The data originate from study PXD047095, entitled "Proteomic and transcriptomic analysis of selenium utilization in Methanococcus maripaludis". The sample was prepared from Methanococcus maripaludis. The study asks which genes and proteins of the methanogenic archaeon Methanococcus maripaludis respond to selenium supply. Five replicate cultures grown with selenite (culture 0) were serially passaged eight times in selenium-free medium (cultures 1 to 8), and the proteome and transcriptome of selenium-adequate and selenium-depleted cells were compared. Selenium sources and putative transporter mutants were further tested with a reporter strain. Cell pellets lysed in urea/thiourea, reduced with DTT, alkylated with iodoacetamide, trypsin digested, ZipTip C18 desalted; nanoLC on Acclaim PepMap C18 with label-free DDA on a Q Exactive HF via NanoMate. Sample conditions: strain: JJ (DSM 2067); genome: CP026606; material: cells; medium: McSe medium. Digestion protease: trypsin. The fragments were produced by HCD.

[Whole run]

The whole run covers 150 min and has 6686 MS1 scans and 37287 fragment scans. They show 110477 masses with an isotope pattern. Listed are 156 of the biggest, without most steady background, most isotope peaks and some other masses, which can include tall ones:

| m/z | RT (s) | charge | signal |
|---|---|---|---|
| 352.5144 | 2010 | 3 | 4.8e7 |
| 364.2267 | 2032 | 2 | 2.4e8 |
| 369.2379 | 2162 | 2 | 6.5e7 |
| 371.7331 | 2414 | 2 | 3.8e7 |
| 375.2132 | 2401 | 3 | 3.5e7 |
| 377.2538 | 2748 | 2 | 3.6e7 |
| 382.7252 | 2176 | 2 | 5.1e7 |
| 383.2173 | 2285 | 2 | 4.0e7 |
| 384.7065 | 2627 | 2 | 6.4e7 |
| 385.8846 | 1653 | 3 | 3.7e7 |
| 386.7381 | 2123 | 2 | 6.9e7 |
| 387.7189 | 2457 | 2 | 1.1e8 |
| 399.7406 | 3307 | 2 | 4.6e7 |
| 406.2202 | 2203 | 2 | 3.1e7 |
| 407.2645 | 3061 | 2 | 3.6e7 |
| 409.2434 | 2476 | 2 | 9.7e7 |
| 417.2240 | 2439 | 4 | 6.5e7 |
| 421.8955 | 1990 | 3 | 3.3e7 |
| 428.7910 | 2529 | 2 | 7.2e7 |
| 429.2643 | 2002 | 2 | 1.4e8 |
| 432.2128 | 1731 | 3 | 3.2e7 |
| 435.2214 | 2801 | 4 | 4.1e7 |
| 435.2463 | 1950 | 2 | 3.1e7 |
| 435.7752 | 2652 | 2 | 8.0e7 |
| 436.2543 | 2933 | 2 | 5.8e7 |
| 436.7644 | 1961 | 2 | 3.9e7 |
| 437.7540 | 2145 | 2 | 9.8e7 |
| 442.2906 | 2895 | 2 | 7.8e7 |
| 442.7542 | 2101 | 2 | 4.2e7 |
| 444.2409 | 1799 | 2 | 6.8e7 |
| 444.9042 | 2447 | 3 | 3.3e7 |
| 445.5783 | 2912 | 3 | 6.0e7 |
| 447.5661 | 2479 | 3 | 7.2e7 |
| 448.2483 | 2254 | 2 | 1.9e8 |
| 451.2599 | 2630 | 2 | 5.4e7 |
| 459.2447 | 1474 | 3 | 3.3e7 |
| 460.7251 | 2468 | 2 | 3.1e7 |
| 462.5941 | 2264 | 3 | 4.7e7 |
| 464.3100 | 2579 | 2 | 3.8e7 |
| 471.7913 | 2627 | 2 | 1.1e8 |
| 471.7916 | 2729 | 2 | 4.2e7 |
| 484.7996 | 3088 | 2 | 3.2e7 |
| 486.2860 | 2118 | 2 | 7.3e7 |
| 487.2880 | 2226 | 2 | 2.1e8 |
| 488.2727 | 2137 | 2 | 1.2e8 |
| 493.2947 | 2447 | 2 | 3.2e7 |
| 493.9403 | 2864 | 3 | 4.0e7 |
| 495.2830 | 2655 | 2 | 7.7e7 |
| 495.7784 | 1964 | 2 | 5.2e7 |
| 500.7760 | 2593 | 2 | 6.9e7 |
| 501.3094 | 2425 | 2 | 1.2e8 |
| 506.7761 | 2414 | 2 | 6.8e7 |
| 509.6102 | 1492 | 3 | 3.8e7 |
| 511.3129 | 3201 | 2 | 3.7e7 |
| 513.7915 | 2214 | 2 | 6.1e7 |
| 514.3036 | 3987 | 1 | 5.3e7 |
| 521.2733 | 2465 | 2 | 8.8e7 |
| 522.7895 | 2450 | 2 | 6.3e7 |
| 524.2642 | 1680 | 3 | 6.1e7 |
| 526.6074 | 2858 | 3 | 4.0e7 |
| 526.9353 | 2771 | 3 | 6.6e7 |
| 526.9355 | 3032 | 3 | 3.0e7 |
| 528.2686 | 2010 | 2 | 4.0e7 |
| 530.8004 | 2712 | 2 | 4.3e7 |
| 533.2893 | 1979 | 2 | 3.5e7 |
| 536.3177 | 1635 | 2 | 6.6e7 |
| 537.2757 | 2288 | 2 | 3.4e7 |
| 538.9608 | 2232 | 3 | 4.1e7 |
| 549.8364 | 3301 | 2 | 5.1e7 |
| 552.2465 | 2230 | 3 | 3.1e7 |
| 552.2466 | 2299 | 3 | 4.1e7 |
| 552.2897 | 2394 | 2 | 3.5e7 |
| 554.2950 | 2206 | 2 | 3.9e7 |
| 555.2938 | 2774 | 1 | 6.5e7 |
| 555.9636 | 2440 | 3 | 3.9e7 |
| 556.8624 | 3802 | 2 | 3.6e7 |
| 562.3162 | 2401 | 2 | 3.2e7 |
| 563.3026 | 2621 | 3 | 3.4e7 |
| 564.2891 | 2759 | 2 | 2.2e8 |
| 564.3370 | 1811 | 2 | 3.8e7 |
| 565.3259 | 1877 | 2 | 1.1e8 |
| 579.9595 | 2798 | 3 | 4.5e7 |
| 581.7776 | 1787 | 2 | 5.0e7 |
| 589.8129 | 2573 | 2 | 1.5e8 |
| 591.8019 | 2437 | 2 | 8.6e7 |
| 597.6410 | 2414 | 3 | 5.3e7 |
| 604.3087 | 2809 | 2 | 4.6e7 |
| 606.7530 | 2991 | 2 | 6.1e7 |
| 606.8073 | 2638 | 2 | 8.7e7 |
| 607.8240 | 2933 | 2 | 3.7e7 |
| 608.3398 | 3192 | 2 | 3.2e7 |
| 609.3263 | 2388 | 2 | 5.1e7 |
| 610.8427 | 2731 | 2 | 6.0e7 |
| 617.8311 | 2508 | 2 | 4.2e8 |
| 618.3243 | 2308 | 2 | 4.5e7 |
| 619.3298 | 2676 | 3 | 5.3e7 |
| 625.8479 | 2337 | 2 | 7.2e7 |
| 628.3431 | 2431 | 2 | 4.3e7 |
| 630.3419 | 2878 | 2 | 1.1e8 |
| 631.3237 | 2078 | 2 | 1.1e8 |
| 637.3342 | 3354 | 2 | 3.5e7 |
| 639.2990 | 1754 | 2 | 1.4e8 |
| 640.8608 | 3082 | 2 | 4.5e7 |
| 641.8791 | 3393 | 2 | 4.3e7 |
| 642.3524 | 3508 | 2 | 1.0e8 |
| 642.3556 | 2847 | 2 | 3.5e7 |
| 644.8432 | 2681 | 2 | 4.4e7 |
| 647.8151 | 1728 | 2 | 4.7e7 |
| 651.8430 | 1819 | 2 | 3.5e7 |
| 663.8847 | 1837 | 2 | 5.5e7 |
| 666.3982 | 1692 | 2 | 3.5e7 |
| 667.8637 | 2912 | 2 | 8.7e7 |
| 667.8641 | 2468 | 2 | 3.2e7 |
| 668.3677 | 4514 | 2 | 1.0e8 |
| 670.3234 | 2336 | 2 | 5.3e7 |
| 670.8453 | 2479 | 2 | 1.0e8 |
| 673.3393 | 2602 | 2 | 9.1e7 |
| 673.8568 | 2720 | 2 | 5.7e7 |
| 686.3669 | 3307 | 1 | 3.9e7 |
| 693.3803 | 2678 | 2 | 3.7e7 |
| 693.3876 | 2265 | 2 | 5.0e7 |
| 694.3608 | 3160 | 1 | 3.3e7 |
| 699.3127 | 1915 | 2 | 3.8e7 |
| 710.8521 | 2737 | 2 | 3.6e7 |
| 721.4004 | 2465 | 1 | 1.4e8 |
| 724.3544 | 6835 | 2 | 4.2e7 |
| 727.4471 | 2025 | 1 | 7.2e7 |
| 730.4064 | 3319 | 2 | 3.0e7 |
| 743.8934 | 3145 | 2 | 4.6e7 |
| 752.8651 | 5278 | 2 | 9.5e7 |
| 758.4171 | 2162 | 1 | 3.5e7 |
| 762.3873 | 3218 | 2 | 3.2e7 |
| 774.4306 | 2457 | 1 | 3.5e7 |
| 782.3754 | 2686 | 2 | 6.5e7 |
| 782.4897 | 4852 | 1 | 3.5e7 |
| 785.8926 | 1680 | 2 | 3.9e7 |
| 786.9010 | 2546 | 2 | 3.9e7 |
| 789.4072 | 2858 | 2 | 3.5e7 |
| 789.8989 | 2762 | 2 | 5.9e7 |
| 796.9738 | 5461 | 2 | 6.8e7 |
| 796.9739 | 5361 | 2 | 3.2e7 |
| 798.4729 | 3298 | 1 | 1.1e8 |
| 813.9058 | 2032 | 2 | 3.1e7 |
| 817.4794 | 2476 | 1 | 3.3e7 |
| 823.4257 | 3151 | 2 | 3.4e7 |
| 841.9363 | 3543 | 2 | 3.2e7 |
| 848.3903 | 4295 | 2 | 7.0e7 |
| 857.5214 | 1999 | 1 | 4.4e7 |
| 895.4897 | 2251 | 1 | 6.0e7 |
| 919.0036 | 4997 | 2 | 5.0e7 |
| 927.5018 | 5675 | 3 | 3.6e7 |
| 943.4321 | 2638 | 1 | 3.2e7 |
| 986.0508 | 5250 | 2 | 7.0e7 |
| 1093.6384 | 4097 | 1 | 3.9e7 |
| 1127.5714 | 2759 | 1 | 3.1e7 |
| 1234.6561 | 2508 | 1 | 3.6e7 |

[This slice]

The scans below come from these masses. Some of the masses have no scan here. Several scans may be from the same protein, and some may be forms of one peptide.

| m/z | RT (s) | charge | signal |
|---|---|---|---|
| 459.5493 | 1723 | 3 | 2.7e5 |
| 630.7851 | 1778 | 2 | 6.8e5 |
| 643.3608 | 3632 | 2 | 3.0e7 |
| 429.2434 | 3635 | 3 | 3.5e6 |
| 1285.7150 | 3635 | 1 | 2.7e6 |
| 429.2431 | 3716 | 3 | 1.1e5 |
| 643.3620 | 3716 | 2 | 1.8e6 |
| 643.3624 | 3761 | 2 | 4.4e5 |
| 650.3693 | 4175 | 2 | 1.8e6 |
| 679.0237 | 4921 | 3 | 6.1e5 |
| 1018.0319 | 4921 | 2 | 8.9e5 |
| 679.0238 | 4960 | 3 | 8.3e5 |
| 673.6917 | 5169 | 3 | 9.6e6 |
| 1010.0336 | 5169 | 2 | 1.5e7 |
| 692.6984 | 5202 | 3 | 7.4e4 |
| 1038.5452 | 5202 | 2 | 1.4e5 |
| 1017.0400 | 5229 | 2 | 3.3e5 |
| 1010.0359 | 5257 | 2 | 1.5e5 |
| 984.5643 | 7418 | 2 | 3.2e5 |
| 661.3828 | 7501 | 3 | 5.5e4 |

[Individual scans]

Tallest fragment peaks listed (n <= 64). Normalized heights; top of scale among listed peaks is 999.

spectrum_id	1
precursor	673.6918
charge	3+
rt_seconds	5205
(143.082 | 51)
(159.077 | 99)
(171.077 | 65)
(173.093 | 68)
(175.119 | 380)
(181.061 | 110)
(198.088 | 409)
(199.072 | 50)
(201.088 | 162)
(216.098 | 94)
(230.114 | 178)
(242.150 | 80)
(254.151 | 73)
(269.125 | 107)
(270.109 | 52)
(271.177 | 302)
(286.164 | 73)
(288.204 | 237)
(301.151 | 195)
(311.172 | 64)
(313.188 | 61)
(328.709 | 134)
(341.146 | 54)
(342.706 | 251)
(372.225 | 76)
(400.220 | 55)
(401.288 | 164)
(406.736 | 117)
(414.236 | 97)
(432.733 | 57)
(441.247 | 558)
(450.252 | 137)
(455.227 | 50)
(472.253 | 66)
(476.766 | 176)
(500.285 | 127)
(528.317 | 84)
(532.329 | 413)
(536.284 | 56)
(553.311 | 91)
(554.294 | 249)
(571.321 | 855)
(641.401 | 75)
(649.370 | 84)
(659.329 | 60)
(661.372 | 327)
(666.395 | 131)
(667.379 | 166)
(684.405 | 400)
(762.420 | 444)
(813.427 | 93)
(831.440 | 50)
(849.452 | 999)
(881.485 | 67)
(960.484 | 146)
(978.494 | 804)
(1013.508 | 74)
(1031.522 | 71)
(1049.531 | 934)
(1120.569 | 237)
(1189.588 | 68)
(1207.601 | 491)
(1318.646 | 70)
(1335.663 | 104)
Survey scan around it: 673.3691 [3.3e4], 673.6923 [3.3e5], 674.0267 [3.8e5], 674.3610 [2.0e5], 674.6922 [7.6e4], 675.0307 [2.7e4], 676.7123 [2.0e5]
Peptide call: (+43.01)-VKTQAIQSAAESTEMLLR (good, 85%); none of these (speculative, 15%)
Protein: Thermosome subunit (groL, A0A2L1CBG1)
Peak assignments:
mz,ion
849.45,y7
1049.53,y9
571.32,b5
978.49,y8
441.25,b8-H2O++
1207.60,y11
762.42,y6
532.33,y4
198.09,int(QS-H2O)
684.41,b6
175.12,y1
661.37,y5
271.18,b2
342.71,b6++
554.29,b5-NH3
1120.57,y10
288.20,y2
301.15,int(TQA)
230.11,int(TQ)
476.77,b9-H2O++
667.38,b6-NH3
401.29,y3
201.09,int(AE)
960.48,y8-H2O
450.25,b8++
666.40,b6-H2O
500.29,b4
406.74,b7++
1335.66,y12
159.08,int(SA)
414.24,int(TQAI)
216.10,int(QS)
553.31,b5-H2O
242.15,int(IQ)
372.23,b3
286.16,b5++
254.15,b2-NH3
1031.52,y9-H2O
1318.65,y12-NH3
1189.59,y11-H2O
173.09,int(AE-CO)
881.49,b8-H2O
313.19,int(QAI)
659.33,y12-H2O++
400.22,int(AIQS)
143.08,b1
831.44,y7-H2O

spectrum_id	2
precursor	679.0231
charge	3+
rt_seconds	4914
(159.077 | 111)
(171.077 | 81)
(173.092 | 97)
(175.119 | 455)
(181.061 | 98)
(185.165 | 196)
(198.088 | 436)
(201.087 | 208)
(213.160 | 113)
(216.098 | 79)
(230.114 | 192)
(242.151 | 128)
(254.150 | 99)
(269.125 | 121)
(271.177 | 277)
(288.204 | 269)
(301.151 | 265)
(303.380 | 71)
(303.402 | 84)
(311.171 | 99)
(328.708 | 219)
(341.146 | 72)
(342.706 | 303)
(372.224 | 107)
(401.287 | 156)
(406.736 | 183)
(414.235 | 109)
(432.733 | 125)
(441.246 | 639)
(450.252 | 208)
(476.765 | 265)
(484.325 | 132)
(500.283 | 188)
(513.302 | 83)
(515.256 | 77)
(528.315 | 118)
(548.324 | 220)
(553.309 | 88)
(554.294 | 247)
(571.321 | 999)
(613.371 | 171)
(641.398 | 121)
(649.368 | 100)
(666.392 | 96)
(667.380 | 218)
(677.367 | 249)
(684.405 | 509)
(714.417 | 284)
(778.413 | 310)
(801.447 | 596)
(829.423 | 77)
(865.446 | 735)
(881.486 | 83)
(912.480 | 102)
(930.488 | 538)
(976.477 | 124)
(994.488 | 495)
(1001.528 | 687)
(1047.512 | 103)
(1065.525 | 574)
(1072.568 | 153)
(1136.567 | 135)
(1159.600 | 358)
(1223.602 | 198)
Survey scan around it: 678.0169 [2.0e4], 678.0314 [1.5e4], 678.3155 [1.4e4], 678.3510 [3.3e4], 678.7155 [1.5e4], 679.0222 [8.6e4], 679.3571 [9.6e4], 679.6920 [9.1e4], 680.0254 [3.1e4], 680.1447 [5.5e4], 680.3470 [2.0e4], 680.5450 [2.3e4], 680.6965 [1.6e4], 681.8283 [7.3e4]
Relative to scan 1, this peptide measures about 15.99 Da heavier. Shared peaks include that scan's b5, b6, b6++, b7++, b8++, y1, y2 and y3. Moved by the same mass: that scan's y4 to 548.32, y5 to 677.37, y6 to 778.41, y7 to 865.45, y8 to 994.49.
Peptide call: (+43.01)-VKTQAIQSAAESTEM(+15.99)LLR (tentative, 50%); VK(+43.01)TQAIQSAAESTEM(+15.99)LLR (tentative, 40%)
Protein: Thermosome subunit (groL, A0A2L1CBG1)
Peak assignments (best match):
mz,ion
571.32,b5
865.45,y7
1001.53,y9-CH4SO
441.25,b8-H2O++
801.45,y7-CH4SO
1065.53,y9
930.49,y8-CH4SO
684.41,b6
994.49,y8
175.12,y1
198.09,int(QS-H2O)
1159.60,y11-CH4SO
778.41,y6
342.71,b6++
714.42,y6-CH4SO
271.18,b2
288.20,y2
476.77,b9-H2O++
301.15,int(TQA)
677.37,y5
554.29,b5-NH3
548.32,y4
667.38,b6-NH3
450.25,b8++
201.09,int(AE)
1223.60,y11
230.11,int(TQ)
500.28,b4
406.74,b7++
613.37,y5-CH4SO
401.29,y3
1072.57,y10-CH4SO
1136.57,y10
484.33,y4-CH4SO
242.15,int(IQ)
976.48,y8-H2O
159.08,int(SA)
414.24,int(TQAI)
372.22,b3
1047.51,y9-H2O
254.15,b2-NH3
173.09,int(AE-CO)
666.39,b6-H2O
553.31,b5-H2O
881.49,b8-H2O
216.10,int(QS)

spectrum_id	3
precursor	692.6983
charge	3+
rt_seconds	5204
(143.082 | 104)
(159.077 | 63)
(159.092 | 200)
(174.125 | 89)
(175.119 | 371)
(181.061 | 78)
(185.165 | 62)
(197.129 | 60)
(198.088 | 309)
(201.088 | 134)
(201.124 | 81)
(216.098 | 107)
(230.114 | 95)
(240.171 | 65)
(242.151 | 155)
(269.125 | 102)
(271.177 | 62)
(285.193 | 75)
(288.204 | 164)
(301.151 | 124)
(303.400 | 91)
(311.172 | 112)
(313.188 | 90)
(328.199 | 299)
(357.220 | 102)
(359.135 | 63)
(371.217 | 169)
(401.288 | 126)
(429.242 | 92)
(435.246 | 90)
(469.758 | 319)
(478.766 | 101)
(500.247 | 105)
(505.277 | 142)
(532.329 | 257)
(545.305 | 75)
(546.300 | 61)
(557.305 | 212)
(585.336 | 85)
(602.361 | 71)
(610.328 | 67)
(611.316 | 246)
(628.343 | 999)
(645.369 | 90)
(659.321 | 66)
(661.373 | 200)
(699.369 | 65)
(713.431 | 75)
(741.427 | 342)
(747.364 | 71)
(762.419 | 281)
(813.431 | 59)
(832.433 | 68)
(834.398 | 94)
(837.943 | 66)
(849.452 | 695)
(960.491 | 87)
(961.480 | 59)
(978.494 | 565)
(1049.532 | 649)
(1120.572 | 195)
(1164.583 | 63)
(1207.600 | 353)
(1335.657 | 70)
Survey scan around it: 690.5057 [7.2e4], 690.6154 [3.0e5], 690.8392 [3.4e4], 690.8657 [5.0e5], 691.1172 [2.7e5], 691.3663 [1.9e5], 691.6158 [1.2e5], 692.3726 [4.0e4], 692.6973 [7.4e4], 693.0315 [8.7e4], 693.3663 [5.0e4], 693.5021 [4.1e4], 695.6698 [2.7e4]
Relative to scan 1, the neutral mass is about 57.02 Da heavier. The peaks in common include that scan's y5, y6, y7, y8, y9, y10, y11 and y12. Moved by the same mass, divided by the ion's charge: scan 1's b7++ to 435.25.
Peptide call: VK(+100.02)TQAIQSAAESTEMLLR (good, 90%)
Protein: Thermosome subunit (groL, A0A2L1CBG1)
Peak assignments:
mz,ion
849.45,y7
1049.53,y9
978.49,y8
175.12,y1
1207.60,y11
198.09,int(QS-H2O)
762.42,y6
532.33,y4
661.37,y5
1120.57,y10
288.20,y2
242.15,int(IQ)
201.09,int(AE)
401.29,y3
301.15,int(TQA)
216.10,int(QS)
143.08,int(AA)
230.11,int(TQ)
435.25,b7++
313.19,int(QAI)
960.49,y8-H2O
1335.66,y12
832.43,y7-NH3
159.08,int(SA)
271.18,y2-NH3

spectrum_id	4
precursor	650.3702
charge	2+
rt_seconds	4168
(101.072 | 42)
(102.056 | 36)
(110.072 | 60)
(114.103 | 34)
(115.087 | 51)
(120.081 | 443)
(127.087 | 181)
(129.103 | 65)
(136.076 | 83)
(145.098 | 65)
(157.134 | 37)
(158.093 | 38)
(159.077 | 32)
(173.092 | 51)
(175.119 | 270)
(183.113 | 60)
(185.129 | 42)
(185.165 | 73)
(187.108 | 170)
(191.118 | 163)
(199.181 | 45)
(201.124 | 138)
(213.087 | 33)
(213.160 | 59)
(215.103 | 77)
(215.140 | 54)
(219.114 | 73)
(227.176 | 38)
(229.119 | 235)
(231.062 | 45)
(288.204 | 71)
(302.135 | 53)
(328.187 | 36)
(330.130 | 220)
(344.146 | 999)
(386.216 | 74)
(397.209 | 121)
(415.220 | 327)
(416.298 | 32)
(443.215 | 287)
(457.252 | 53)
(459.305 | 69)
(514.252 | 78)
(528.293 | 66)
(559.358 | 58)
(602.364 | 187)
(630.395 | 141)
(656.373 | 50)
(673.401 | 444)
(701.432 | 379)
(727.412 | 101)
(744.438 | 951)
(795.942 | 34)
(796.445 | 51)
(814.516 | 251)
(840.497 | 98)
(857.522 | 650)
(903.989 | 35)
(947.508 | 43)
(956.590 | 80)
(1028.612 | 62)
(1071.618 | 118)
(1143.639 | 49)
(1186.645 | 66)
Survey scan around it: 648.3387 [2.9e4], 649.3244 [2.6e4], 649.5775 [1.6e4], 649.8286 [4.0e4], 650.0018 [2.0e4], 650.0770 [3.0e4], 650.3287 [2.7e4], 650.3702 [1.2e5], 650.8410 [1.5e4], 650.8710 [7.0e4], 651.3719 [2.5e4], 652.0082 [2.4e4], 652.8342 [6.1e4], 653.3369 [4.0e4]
Peptide call: IDDVIAAE(+57.02)KLR (fair, 70%); none of these (speculative, 30%)
Protein: Thermosome subunit (groL, A0A2L1CBG1), if the peptide is right
Peak assignments:
mz,ion
344.15,b3
744.44,y6
857.52,y7
673.40,y5
415.22,a4
443.22,b4
175.12,y1
229.12,b2
330.13,int(DDV)
602.36,y4
187.11,int(DV-CO)
201.12,a2
1071.62,y9
727.41,y6-NH3
840.50,y7-NH3
956.59,y8
215.10,int(DV)
185.17,int(VI-CO)
288.20,y2
1186.65,y10
213.16,int(VI)
656.37,y5-NH3
231.06,int(DD)
185.13,int(IA)
158.09,y1-NH3
157.13,int(IA-CO)
328.19,int(DVI)
416.30,y3

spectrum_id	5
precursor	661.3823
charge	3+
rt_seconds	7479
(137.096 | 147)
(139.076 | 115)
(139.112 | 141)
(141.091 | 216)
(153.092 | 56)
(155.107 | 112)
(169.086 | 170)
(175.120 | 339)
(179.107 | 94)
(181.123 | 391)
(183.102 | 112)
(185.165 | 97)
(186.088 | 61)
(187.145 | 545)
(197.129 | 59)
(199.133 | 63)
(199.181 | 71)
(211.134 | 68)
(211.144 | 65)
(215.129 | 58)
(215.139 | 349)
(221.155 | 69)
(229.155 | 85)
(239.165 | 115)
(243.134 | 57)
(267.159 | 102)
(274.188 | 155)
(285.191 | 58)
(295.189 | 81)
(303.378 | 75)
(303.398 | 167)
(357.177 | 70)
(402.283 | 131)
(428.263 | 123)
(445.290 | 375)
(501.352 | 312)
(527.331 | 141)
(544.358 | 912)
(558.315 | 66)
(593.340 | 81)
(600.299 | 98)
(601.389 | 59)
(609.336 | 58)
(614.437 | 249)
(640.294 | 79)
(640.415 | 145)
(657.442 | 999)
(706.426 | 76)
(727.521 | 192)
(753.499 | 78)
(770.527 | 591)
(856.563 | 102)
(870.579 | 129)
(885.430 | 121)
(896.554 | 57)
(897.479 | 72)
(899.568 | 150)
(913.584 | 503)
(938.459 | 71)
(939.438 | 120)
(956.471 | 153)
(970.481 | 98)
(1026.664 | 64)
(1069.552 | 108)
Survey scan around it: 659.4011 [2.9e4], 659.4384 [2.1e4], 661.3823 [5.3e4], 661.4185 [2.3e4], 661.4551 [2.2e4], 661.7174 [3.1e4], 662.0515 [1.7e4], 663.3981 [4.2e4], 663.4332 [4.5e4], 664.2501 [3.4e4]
Peptide call: TLAENAGLDAIE(+57.02)ILVKVR (good, 90%)
Protein: Thermosome subunit (groL, A0A2L1CBG1)
Peak assignments:
mz,ion
187.15,a2
913.58,y7
215.14,b2
175.12,y1
501.35,y4
614.44,y5
727.52,y6
274.19,y2
956.47,b10
402.28,y3
885.43,b9
939.44,b10-NH3
1069.55,b11
600.30,b6
640.29,b7-NH3
938.46,b10-H2O
357.18,int(AGLD)
1026.66,y8
197.13,b2-H2O
896.55,y7-NH3

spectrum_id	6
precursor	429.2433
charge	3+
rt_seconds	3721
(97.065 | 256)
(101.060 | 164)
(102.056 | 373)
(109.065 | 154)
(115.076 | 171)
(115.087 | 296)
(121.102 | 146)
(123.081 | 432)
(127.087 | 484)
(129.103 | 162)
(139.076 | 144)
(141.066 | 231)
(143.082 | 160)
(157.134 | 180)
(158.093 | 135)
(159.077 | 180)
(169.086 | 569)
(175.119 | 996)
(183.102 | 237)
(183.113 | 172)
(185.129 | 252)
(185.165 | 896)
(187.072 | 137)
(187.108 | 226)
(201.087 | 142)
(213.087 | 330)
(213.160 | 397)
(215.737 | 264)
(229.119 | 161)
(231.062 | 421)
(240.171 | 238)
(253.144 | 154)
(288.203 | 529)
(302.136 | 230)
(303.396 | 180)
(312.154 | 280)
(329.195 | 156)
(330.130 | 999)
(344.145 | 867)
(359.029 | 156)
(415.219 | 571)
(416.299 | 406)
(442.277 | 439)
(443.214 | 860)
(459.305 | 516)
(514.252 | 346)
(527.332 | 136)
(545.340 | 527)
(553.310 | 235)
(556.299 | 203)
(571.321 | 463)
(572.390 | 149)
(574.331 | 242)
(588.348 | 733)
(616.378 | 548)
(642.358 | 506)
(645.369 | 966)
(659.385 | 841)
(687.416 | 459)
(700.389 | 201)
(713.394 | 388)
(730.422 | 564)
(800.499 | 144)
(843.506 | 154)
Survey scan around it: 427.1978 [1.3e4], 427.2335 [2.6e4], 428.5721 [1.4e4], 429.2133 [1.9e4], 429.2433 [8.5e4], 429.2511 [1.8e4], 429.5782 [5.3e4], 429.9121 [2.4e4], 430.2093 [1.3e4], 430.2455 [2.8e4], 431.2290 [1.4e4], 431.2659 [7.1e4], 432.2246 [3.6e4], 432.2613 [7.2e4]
Peptide call: IDDVIAAEK(+43.01)LR (good, 90%)
Protein: Thermosome subunit (groL, A0A2L1CBG1)
Peak assignments:
mz,ion
330.13,int(DDV)
175.12,y1
344.15,b3
443.21,b4
659.39,y5
588.35,y4
415.22,a4
730.42,y6
288.20,y2
459.31,y3
642.36,y5-NH3
571.32,y4-NH3
442.28,y3-NH3
713.39,y6-NH3
102.06,imm E
556.30,b5
229.12,b2
843.51,y7
158.09,y1-NH3

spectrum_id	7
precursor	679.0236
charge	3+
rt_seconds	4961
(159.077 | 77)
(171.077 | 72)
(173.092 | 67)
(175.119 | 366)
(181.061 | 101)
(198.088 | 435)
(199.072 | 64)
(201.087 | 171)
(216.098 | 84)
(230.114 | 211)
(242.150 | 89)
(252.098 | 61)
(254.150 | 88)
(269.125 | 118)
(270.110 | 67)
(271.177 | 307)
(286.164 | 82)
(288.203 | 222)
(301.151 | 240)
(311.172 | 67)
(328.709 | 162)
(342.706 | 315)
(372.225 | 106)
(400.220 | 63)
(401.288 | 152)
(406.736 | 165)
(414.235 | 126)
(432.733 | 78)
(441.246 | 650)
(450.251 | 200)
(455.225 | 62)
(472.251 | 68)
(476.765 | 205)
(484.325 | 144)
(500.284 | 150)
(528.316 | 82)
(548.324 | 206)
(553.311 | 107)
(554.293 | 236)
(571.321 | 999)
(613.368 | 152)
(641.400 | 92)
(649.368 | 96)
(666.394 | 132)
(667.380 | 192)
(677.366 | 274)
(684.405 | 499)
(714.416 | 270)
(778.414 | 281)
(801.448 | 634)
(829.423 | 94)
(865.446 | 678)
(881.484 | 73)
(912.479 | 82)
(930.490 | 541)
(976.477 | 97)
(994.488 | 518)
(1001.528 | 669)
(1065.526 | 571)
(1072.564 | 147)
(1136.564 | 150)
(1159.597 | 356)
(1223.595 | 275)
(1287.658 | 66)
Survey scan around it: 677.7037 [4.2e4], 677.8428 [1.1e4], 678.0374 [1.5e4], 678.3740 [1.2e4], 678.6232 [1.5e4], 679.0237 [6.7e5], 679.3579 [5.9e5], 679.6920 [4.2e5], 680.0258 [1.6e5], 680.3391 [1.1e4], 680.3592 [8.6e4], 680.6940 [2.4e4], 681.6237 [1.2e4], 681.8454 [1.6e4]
Against scan 1, this peptide measures about 16.00 Da heavier. The peaks in common include scan 1's b5++, b6, b6++, b7++, b8++, y1, y2 and y3. Shifted by that mass: that scan's y4 to 548.32, y5 to 677.37, y6 to 778.41, y7 to 865.45, y8 to 994.49.
Peptide call: (+43.01)-VKTQAIQSAAESTEM(+15.99)LLR (fair, 65%); VK(+43.01)TQAIQSAAESTEM(+15.99)LLR (speculative, 25%)
Protein: Thermosome subunit (groL, A0A2L1CBG1)
Peak assignments (best match):
mz,ion
571.32,b5
865.45,y7
1001.53,y9-CH4SO
441.25,b8-H2O++
801.45,y7-CH4SO
1065.53,y9
930.49,y8-CH4SO
994.49,y8
684.41,b6
198.09,int(QS-H2O)
175.12,y1
1159.60,y11-CH4SO
342.71,b6++
271.18,b2
778.41,y6
1223.60,y11
677.37,y5
714.42,y6-CH4SO
301.15,int(TQA)
554.29,b5-NH3
288.20,y2
230.11,int(TQ)
548.32,y4
476.77,b9-H2O++
450.25,b8++
667.38,b6-NH3
201.09,int(AE)
406.74,b7++
613.37,y5-CH4SO
401.29,y3
500.28,b4
1136.56,y10
1072.56,y10-CH4SO
484.33,y4-CH4SO
666.39,b6-H2O
414.24,int(TQAI)
553.31,b5-H2O
372.23,b3
976.48,y8-H2O
242.15,int(IQ)
254.15,b2-NH3
216.10,int(QS)
286.16,b5++
159.08,int(SA)
881.48,b8-H2O
173.09,int(AE-CO)
1287.66,y12-CH4SO
400.22,int(AIQS)

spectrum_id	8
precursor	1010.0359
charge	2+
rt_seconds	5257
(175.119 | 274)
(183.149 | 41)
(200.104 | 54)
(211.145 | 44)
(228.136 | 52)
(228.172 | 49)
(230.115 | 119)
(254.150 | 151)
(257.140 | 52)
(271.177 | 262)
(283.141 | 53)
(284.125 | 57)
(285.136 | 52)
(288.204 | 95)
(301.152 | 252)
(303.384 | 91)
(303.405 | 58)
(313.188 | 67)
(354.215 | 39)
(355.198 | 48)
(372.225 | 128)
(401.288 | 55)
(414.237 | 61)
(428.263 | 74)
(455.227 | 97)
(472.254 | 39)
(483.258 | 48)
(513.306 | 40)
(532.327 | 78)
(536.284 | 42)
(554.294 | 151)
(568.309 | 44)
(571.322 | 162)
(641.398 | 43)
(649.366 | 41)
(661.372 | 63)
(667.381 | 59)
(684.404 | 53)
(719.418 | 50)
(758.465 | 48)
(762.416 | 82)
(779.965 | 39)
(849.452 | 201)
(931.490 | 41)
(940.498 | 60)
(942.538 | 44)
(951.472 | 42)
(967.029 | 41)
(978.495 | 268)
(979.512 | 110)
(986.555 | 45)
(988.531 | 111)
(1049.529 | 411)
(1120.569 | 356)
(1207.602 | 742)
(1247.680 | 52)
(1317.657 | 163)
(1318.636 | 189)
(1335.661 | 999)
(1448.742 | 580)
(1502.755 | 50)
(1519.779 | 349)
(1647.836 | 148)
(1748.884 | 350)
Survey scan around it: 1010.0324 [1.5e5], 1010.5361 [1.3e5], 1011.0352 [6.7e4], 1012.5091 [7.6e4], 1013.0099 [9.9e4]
The same neutral mass as scan 1, at another charge. A modification may sit on another residue here, which would move the fragments between the two sites. Recurring here: scan 1's y5, y6, y7, y8, y9, y10, y11 and y12.
Peptide call: VK(+43.01)TQAIQSAAESTEMLLR (good, 90%)
Protein: Thermosome subunit (groL, A0A2L1CBG1)
Peak assignments:
mz,ion
1335.66,y12
1207.60,y11
1448.74,y13
1049.53,y9
1120.57,y10
1748.88,y16
1519.78,y14
175.12,y1
978.50,y8
271.18,b2
301.15,int(TQA)
849.45,y7
1318.64,y12-NH3
1317.66,y12-H2O
571.32,b5
254.15,b2-NH3
554.29,b5-NH3
1647.84,y15
372.23,b3
230.12,int(TQ)
288.20,y2
762.42,y6
532.33,y4
313.19,int(QAI)
661.37,y5
414.24,int(TQAI)
667.38,b6-NH3
401.29,y3
200.10,int(QA)
283.14,int(TQA-H2O)
684.40,b6
1502.76,y14-NH3
355.20,b3-NH3
483.26,b4-NH3
472.25,int(K(+43.01)TQA)
354.22,b3-H2O

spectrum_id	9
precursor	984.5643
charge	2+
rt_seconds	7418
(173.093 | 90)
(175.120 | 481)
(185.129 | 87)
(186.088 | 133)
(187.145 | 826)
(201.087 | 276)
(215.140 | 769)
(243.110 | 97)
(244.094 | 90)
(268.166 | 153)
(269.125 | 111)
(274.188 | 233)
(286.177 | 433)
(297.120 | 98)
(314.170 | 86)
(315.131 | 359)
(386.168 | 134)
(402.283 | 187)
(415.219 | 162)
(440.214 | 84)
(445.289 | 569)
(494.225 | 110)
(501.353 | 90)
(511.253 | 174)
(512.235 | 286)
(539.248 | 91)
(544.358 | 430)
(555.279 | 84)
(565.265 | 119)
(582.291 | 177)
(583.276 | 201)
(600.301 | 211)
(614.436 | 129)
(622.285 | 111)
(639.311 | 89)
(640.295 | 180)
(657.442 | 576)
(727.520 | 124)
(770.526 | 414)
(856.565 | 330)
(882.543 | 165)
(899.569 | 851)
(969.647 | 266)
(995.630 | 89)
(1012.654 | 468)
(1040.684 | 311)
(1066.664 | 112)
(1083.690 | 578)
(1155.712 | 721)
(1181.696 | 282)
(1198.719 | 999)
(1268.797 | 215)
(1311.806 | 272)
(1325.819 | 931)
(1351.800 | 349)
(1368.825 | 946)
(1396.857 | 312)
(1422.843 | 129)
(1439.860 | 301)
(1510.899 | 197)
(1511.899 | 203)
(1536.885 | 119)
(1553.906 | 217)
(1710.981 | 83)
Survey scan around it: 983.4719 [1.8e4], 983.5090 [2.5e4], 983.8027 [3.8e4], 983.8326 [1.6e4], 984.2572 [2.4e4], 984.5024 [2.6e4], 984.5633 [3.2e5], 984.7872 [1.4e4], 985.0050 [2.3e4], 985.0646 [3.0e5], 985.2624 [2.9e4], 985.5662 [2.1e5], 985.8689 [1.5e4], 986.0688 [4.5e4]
Against scan 5, this peptide measures about 14.01 Da lighter. Recurring here: that scan's b2, b6, y1 and y2. Moved by the same mass: that scan's y7 to 899.57, y8 to 1012.65.
Peptide call: TLAENAGLDAIEILVK(+43.01)VR (good, 90%)
Protein: Thermosome subunit (groL, A0A2L1CBG1)
Peak assignments:
mz,ion
1198.72,y10
1368.83,y12
899.57,y7
187.15,a2
215.14,b2
1083.69,y9
657.44,y5
445.29,y3
175.12,y1
1012.65,y8
286.18,b3
544.36,y4
770.53,y6
315.13,int(AEN)
1351.80,y12-NH3
1439.86,y13
512.24,b5-NH3
1181.70,y10-NH3
201.09,int(AE)
1311.81,y11
274.19,y2
1553.91,y14
600.30,b6
583.28,b6-NH3
640.30,b7-NH3
582.29,b6-H2O
511.25,b5-H2O
882.54,y7-NH3
415.22,b4
268.17,b3-H2O
386.17,int(AENA)
186.09,int(NA)
1422.84,y13-NH3
1536.89,y14-NH3
1066.66,y9-NH3
297.12,int(AEN-H2O)
243.11,int(NAG)
173.09,int(AE-CO)
244.09,int(EN)
639.31,b7-H2O
995.63,y8-NH3
185.13,int(LA)
314.17,int(LAE)

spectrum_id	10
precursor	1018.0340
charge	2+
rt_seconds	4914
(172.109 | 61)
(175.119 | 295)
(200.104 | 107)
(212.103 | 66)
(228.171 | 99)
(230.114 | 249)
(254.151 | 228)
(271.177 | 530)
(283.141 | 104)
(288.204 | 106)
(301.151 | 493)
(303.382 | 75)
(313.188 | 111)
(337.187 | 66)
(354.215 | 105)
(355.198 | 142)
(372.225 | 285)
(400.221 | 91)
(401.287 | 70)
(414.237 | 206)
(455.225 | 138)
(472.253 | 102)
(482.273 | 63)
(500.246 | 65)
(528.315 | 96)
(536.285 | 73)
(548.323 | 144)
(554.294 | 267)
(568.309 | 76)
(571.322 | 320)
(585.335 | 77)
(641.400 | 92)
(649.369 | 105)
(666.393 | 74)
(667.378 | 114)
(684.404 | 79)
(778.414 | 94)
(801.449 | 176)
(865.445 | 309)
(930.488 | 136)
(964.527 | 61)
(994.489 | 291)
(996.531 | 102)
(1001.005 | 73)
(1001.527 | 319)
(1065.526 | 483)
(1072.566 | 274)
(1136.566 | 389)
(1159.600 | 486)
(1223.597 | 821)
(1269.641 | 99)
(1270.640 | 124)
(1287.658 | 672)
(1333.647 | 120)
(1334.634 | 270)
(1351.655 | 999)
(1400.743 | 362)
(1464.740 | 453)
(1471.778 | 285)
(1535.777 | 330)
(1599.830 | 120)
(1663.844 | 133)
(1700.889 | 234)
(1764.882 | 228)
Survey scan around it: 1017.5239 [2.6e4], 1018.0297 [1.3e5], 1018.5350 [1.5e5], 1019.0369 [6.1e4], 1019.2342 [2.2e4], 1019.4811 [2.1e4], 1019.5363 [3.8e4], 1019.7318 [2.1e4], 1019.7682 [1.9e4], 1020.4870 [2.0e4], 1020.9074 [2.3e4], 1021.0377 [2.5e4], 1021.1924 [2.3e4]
Against scan 8, the neutral mass is about 16.00 Da heavier. Recurring here: that scan's b2, b3, b5, b6, y1, y2 and y3. Moved by the same mass: scan 8's y4 to 548.32, y6 to 778.41, y7 to 865.45, y8 to 994.49, y9 to 1065.53.
Peptide call: VK(+43.01)TQAIQSAAESTEM(+15.99)LLR (good, 85%); none of these (speculative, 15%)
Protein: Thermosome subunit (groL, A0A2L1CBG1)
Peak assignments:
mz,ion
1351.66,y12
1223.60,y11
1287.66,y12-CH4SO
271.18,b2
301.15,int(TQA)
1159.60,y11-CH4SO
1065.53,y9
1464.74,y13
1136.57,y10
1400.74,y13-CH4SO
1535.78,y14
571.32,b5
1001.53,y9-CH4SO
865.45,y7
175.12,y1
994.49,y8
372.23,b3
1471.78,y14-CH4SO
1072.57,y10-CH4SO
1334.63,y12-NH3
554.29,b5-NH3
230.11,int(TQ)
1700.89,y16-CH4SO
254.15,b2-NH3
1764.88,y16
414.24,int(TQAI)
801.45,y7-CH4SO
548.32,y4
355.20,b3-NH3
930.49,y8-CH4SO
1663.84,y15
1333.65,y12-H2O
1599.83,y15-CH4SO
667.38,b6-NH3
313.19,int(QAI)
200.10,int(QA)
288.20,y2
354.22,b3-H2O
283.14,int(TQA-H2O)
472.25,int(K(+43.01)TQA)
778.41,y6
400.22,int(AIQS)
684.40,b6
666.39,b6-H2O
401.29,y3
212.10,int(TQ-H2O)
482.27,b4-H2O
172.11,int(QA-CO)

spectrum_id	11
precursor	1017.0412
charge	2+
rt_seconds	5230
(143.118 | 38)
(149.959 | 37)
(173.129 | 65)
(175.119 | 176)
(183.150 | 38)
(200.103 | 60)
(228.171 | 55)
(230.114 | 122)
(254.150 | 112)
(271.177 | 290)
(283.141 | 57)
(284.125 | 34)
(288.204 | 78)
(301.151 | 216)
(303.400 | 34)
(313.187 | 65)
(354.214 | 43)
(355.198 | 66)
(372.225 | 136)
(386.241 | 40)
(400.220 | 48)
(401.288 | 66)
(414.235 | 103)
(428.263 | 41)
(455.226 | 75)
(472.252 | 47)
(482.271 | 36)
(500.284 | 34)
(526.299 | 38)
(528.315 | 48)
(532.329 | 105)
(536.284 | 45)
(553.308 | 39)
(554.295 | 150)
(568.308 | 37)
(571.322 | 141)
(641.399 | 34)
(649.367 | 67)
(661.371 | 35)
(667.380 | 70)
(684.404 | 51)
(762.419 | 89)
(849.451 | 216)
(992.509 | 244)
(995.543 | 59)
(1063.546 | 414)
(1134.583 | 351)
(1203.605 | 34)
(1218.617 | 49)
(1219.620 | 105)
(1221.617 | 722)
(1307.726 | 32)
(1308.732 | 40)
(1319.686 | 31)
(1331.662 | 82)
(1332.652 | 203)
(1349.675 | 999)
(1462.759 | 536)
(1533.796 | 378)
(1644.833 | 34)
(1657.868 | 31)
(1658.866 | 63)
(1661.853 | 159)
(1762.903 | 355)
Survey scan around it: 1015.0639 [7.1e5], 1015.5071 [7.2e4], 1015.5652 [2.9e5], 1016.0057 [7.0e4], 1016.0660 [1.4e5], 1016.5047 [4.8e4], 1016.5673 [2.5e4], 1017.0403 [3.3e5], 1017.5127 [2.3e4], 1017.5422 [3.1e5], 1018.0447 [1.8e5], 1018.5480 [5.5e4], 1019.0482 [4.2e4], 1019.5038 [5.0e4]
Peptide call: unidentified

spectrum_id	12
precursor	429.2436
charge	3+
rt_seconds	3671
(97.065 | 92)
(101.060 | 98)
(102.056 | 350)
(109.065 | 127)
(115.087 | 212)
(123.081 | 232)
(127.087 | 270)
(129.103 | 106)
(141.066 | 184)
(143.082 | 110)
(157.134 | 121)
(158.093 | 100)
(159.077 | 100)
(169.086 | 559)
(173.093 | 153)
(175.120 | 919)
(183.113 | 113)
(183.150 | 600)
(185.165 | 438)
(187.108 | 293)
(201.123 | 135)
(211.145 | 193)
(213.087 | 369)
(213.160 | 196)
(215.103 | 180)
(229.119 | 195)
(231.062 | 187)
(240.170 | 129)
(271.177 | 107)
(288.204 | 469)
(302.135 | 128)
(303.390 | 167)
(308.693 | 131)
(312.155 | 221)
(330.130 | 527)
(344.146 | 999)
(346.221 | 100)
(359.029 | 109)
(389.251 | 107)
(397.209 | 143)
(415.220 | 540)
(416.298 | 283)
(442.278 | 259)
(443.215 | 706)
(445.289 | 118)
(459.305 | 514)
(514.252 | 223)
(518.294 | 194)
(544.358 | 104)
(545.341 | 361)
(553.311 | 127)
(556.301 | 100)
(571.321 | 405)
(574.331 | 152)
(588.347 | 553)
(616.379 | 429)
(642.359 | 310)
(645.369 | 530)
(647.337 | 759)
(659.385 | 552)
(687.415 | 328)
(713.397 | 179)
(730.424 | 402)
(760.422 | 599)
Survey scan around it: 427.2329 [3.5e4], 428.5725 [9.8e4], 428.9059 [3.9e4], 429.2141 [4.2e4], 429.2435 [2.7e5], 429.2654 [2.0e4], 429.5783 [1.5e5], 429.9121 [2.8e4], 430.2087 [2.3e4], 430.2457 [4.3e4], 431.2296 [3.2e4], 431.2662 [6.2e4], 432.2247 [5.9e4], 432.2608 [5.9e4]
The same precursor as scan 6. The peaks in common include that scan's b4, b5, y1, y2, y3, y4, y5 and y6.
Peptide call: IDDVIAAEK(+43.01)LR (good, 90%)
Protein: Thermosome subunit (groL, A0A2L1CBG1)
Peak assignments:
mz,ion
344.15,b3
175.12,y1
443.22,b4
588.35,y4
659.39,y5
415.22,a4
330.13,int(DDV)
459.31,y3
288.20,y2
571.32,y4-NH3
730.42,y6
102.06,imm E
642.36,y5-NH3
442.28,y3-NH3
229.12,b2
713.40,y6-NH3
201.12,a2
271.18,y2-NH3
158.09,y1-NH3
556.30,b5

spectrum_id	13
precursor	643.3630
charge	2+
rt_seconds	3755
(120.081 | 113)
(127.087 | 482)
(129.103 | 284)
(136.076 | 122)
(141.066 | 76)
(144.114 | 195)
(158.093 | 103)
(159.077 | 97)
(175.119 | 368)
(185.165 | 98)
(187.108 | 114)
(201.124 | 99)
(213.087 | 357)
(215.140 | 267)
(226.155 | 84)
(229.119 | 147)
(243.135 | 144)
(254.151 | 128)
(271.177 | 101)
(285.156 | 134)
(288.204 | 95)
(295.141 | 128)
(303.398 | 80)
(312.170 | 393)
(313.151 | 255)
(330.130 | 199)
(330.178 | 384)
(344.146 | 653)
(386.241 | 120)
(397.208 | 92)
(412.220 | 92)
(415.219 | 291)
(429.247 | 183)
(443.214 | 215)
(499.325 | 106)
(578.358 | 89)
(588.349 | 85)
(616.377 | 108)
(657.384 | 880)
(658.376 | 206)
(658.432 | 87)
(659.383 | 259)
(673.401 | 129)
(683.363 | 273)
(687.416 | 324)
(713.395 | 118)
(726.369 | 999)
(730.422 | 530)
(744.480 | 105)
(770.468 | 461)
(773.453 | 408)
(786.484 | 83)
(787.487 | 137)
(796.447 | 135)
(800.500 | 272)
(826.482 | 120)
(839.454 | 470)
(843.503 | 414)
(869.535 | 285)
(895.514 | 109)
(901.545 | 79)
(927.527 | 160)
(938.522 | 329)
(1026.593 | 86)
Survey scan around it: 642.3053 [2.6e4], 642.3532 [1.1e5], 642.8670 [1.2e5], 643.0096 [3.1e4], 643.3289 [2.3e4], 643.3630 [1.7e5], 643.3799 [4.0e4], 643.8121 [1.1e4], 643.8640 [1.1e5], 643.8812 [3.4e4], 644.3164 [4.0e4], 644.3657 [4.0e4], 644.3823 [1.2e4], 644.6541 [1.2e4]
The same neutral mass as scan 12, at another charge. The peaks in common include that scan's b2, b3, b4, y1, y2, y4, y5 and y6.
Peptide call: IDDVIAAEK(+43.01)LR (good, 90%)
Protein: Thermosome subunit (groL, A0A2L1CBG1)
Peak assignments:
mz,ion
344.15,b3
730.42,y6
843.50,y7
175.12,y1
415.22,a4
659.38,y5
443.21,b4
330.13,int(DDV)
229.12,b2
826.48,y7-NH3
713.40,y6-NH3
158.09,y1-NH3
271.18,y2-NH3
201.12,a2
288.20,y2
588.35,y4

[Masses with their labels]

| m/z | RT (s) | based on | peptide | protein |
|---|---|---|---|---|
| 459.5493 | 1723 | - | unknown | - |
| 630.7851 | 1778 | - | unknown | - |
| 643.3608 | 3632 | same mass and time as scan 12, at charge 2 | IDDVIAAEK(+43.01)LR | groL |
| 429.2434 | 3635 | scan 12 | IDDVIAAEK(+43.01)LR | groL |
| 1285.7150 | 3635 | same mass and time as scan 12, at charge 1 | IDDVIAAEK(+43.01)LR | groL |
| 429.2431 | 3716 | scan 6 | IDDVIAAEK(+43.01)LR | groL |
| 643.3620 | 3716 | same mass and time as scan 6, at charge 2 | IDDVIAAEK(+43.01)LR | groL |
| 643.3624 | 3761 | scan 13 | IDDVIAAEK(+43.01)LR | groL |
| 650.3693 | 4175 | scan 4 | IDDVIAAE(+57.02)KLR (uncertain) | groL, if the peptide is right |
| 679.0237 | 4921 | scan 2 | (+43.01)-VKTQAIQSAAESTEM(+15.99)LLR (site uncertain) | groL |
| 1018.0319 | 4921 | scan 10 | VK(+43.01)TQAIQSAAESTEM(+15.99)LLR | groL |
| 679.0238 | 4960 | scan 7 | (+43.01)-VKTQAIQSAAESTEM(+15.99)LLR (site uncertain) | groL |
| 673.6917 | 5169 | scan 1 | (+43.01)-VKTQAIQSAAESTEMLLR | groL |
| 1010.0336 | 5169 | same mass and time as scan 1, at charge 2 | (+43.01)-VKTQAIQSAAESTEMLLR | groL |
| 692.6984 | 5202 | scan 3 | VK(+100.02)TQAIQSAAESTEMLLR | groL |
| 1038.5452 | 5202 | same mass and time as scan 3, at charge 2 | VK(+100.02)TQAIQSAAESTEMLLR | groL |
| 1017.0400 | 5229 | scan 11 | unknown | - |
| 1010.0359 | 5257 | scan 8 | VK(+43.01)TQAIQSAAESTEMLLR | groL |
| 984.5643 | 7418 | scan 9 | TLAENAGLDAIEILVK(+43.01)VR | groL |
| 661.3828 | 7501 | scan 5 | TLAENAGLDAIE(+57.02)ILVKVR | groL |

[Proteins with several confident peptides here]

- Scans 1, 2, 3, 5, 6, 7, 8, 9, 10, 12 and 13: 3 peptides of Thermosome subunit (groL, A0A2L1CBG1). These scans cover residues 443-460 and 494-522 of its 543 residues. Scan 4 may belong here too.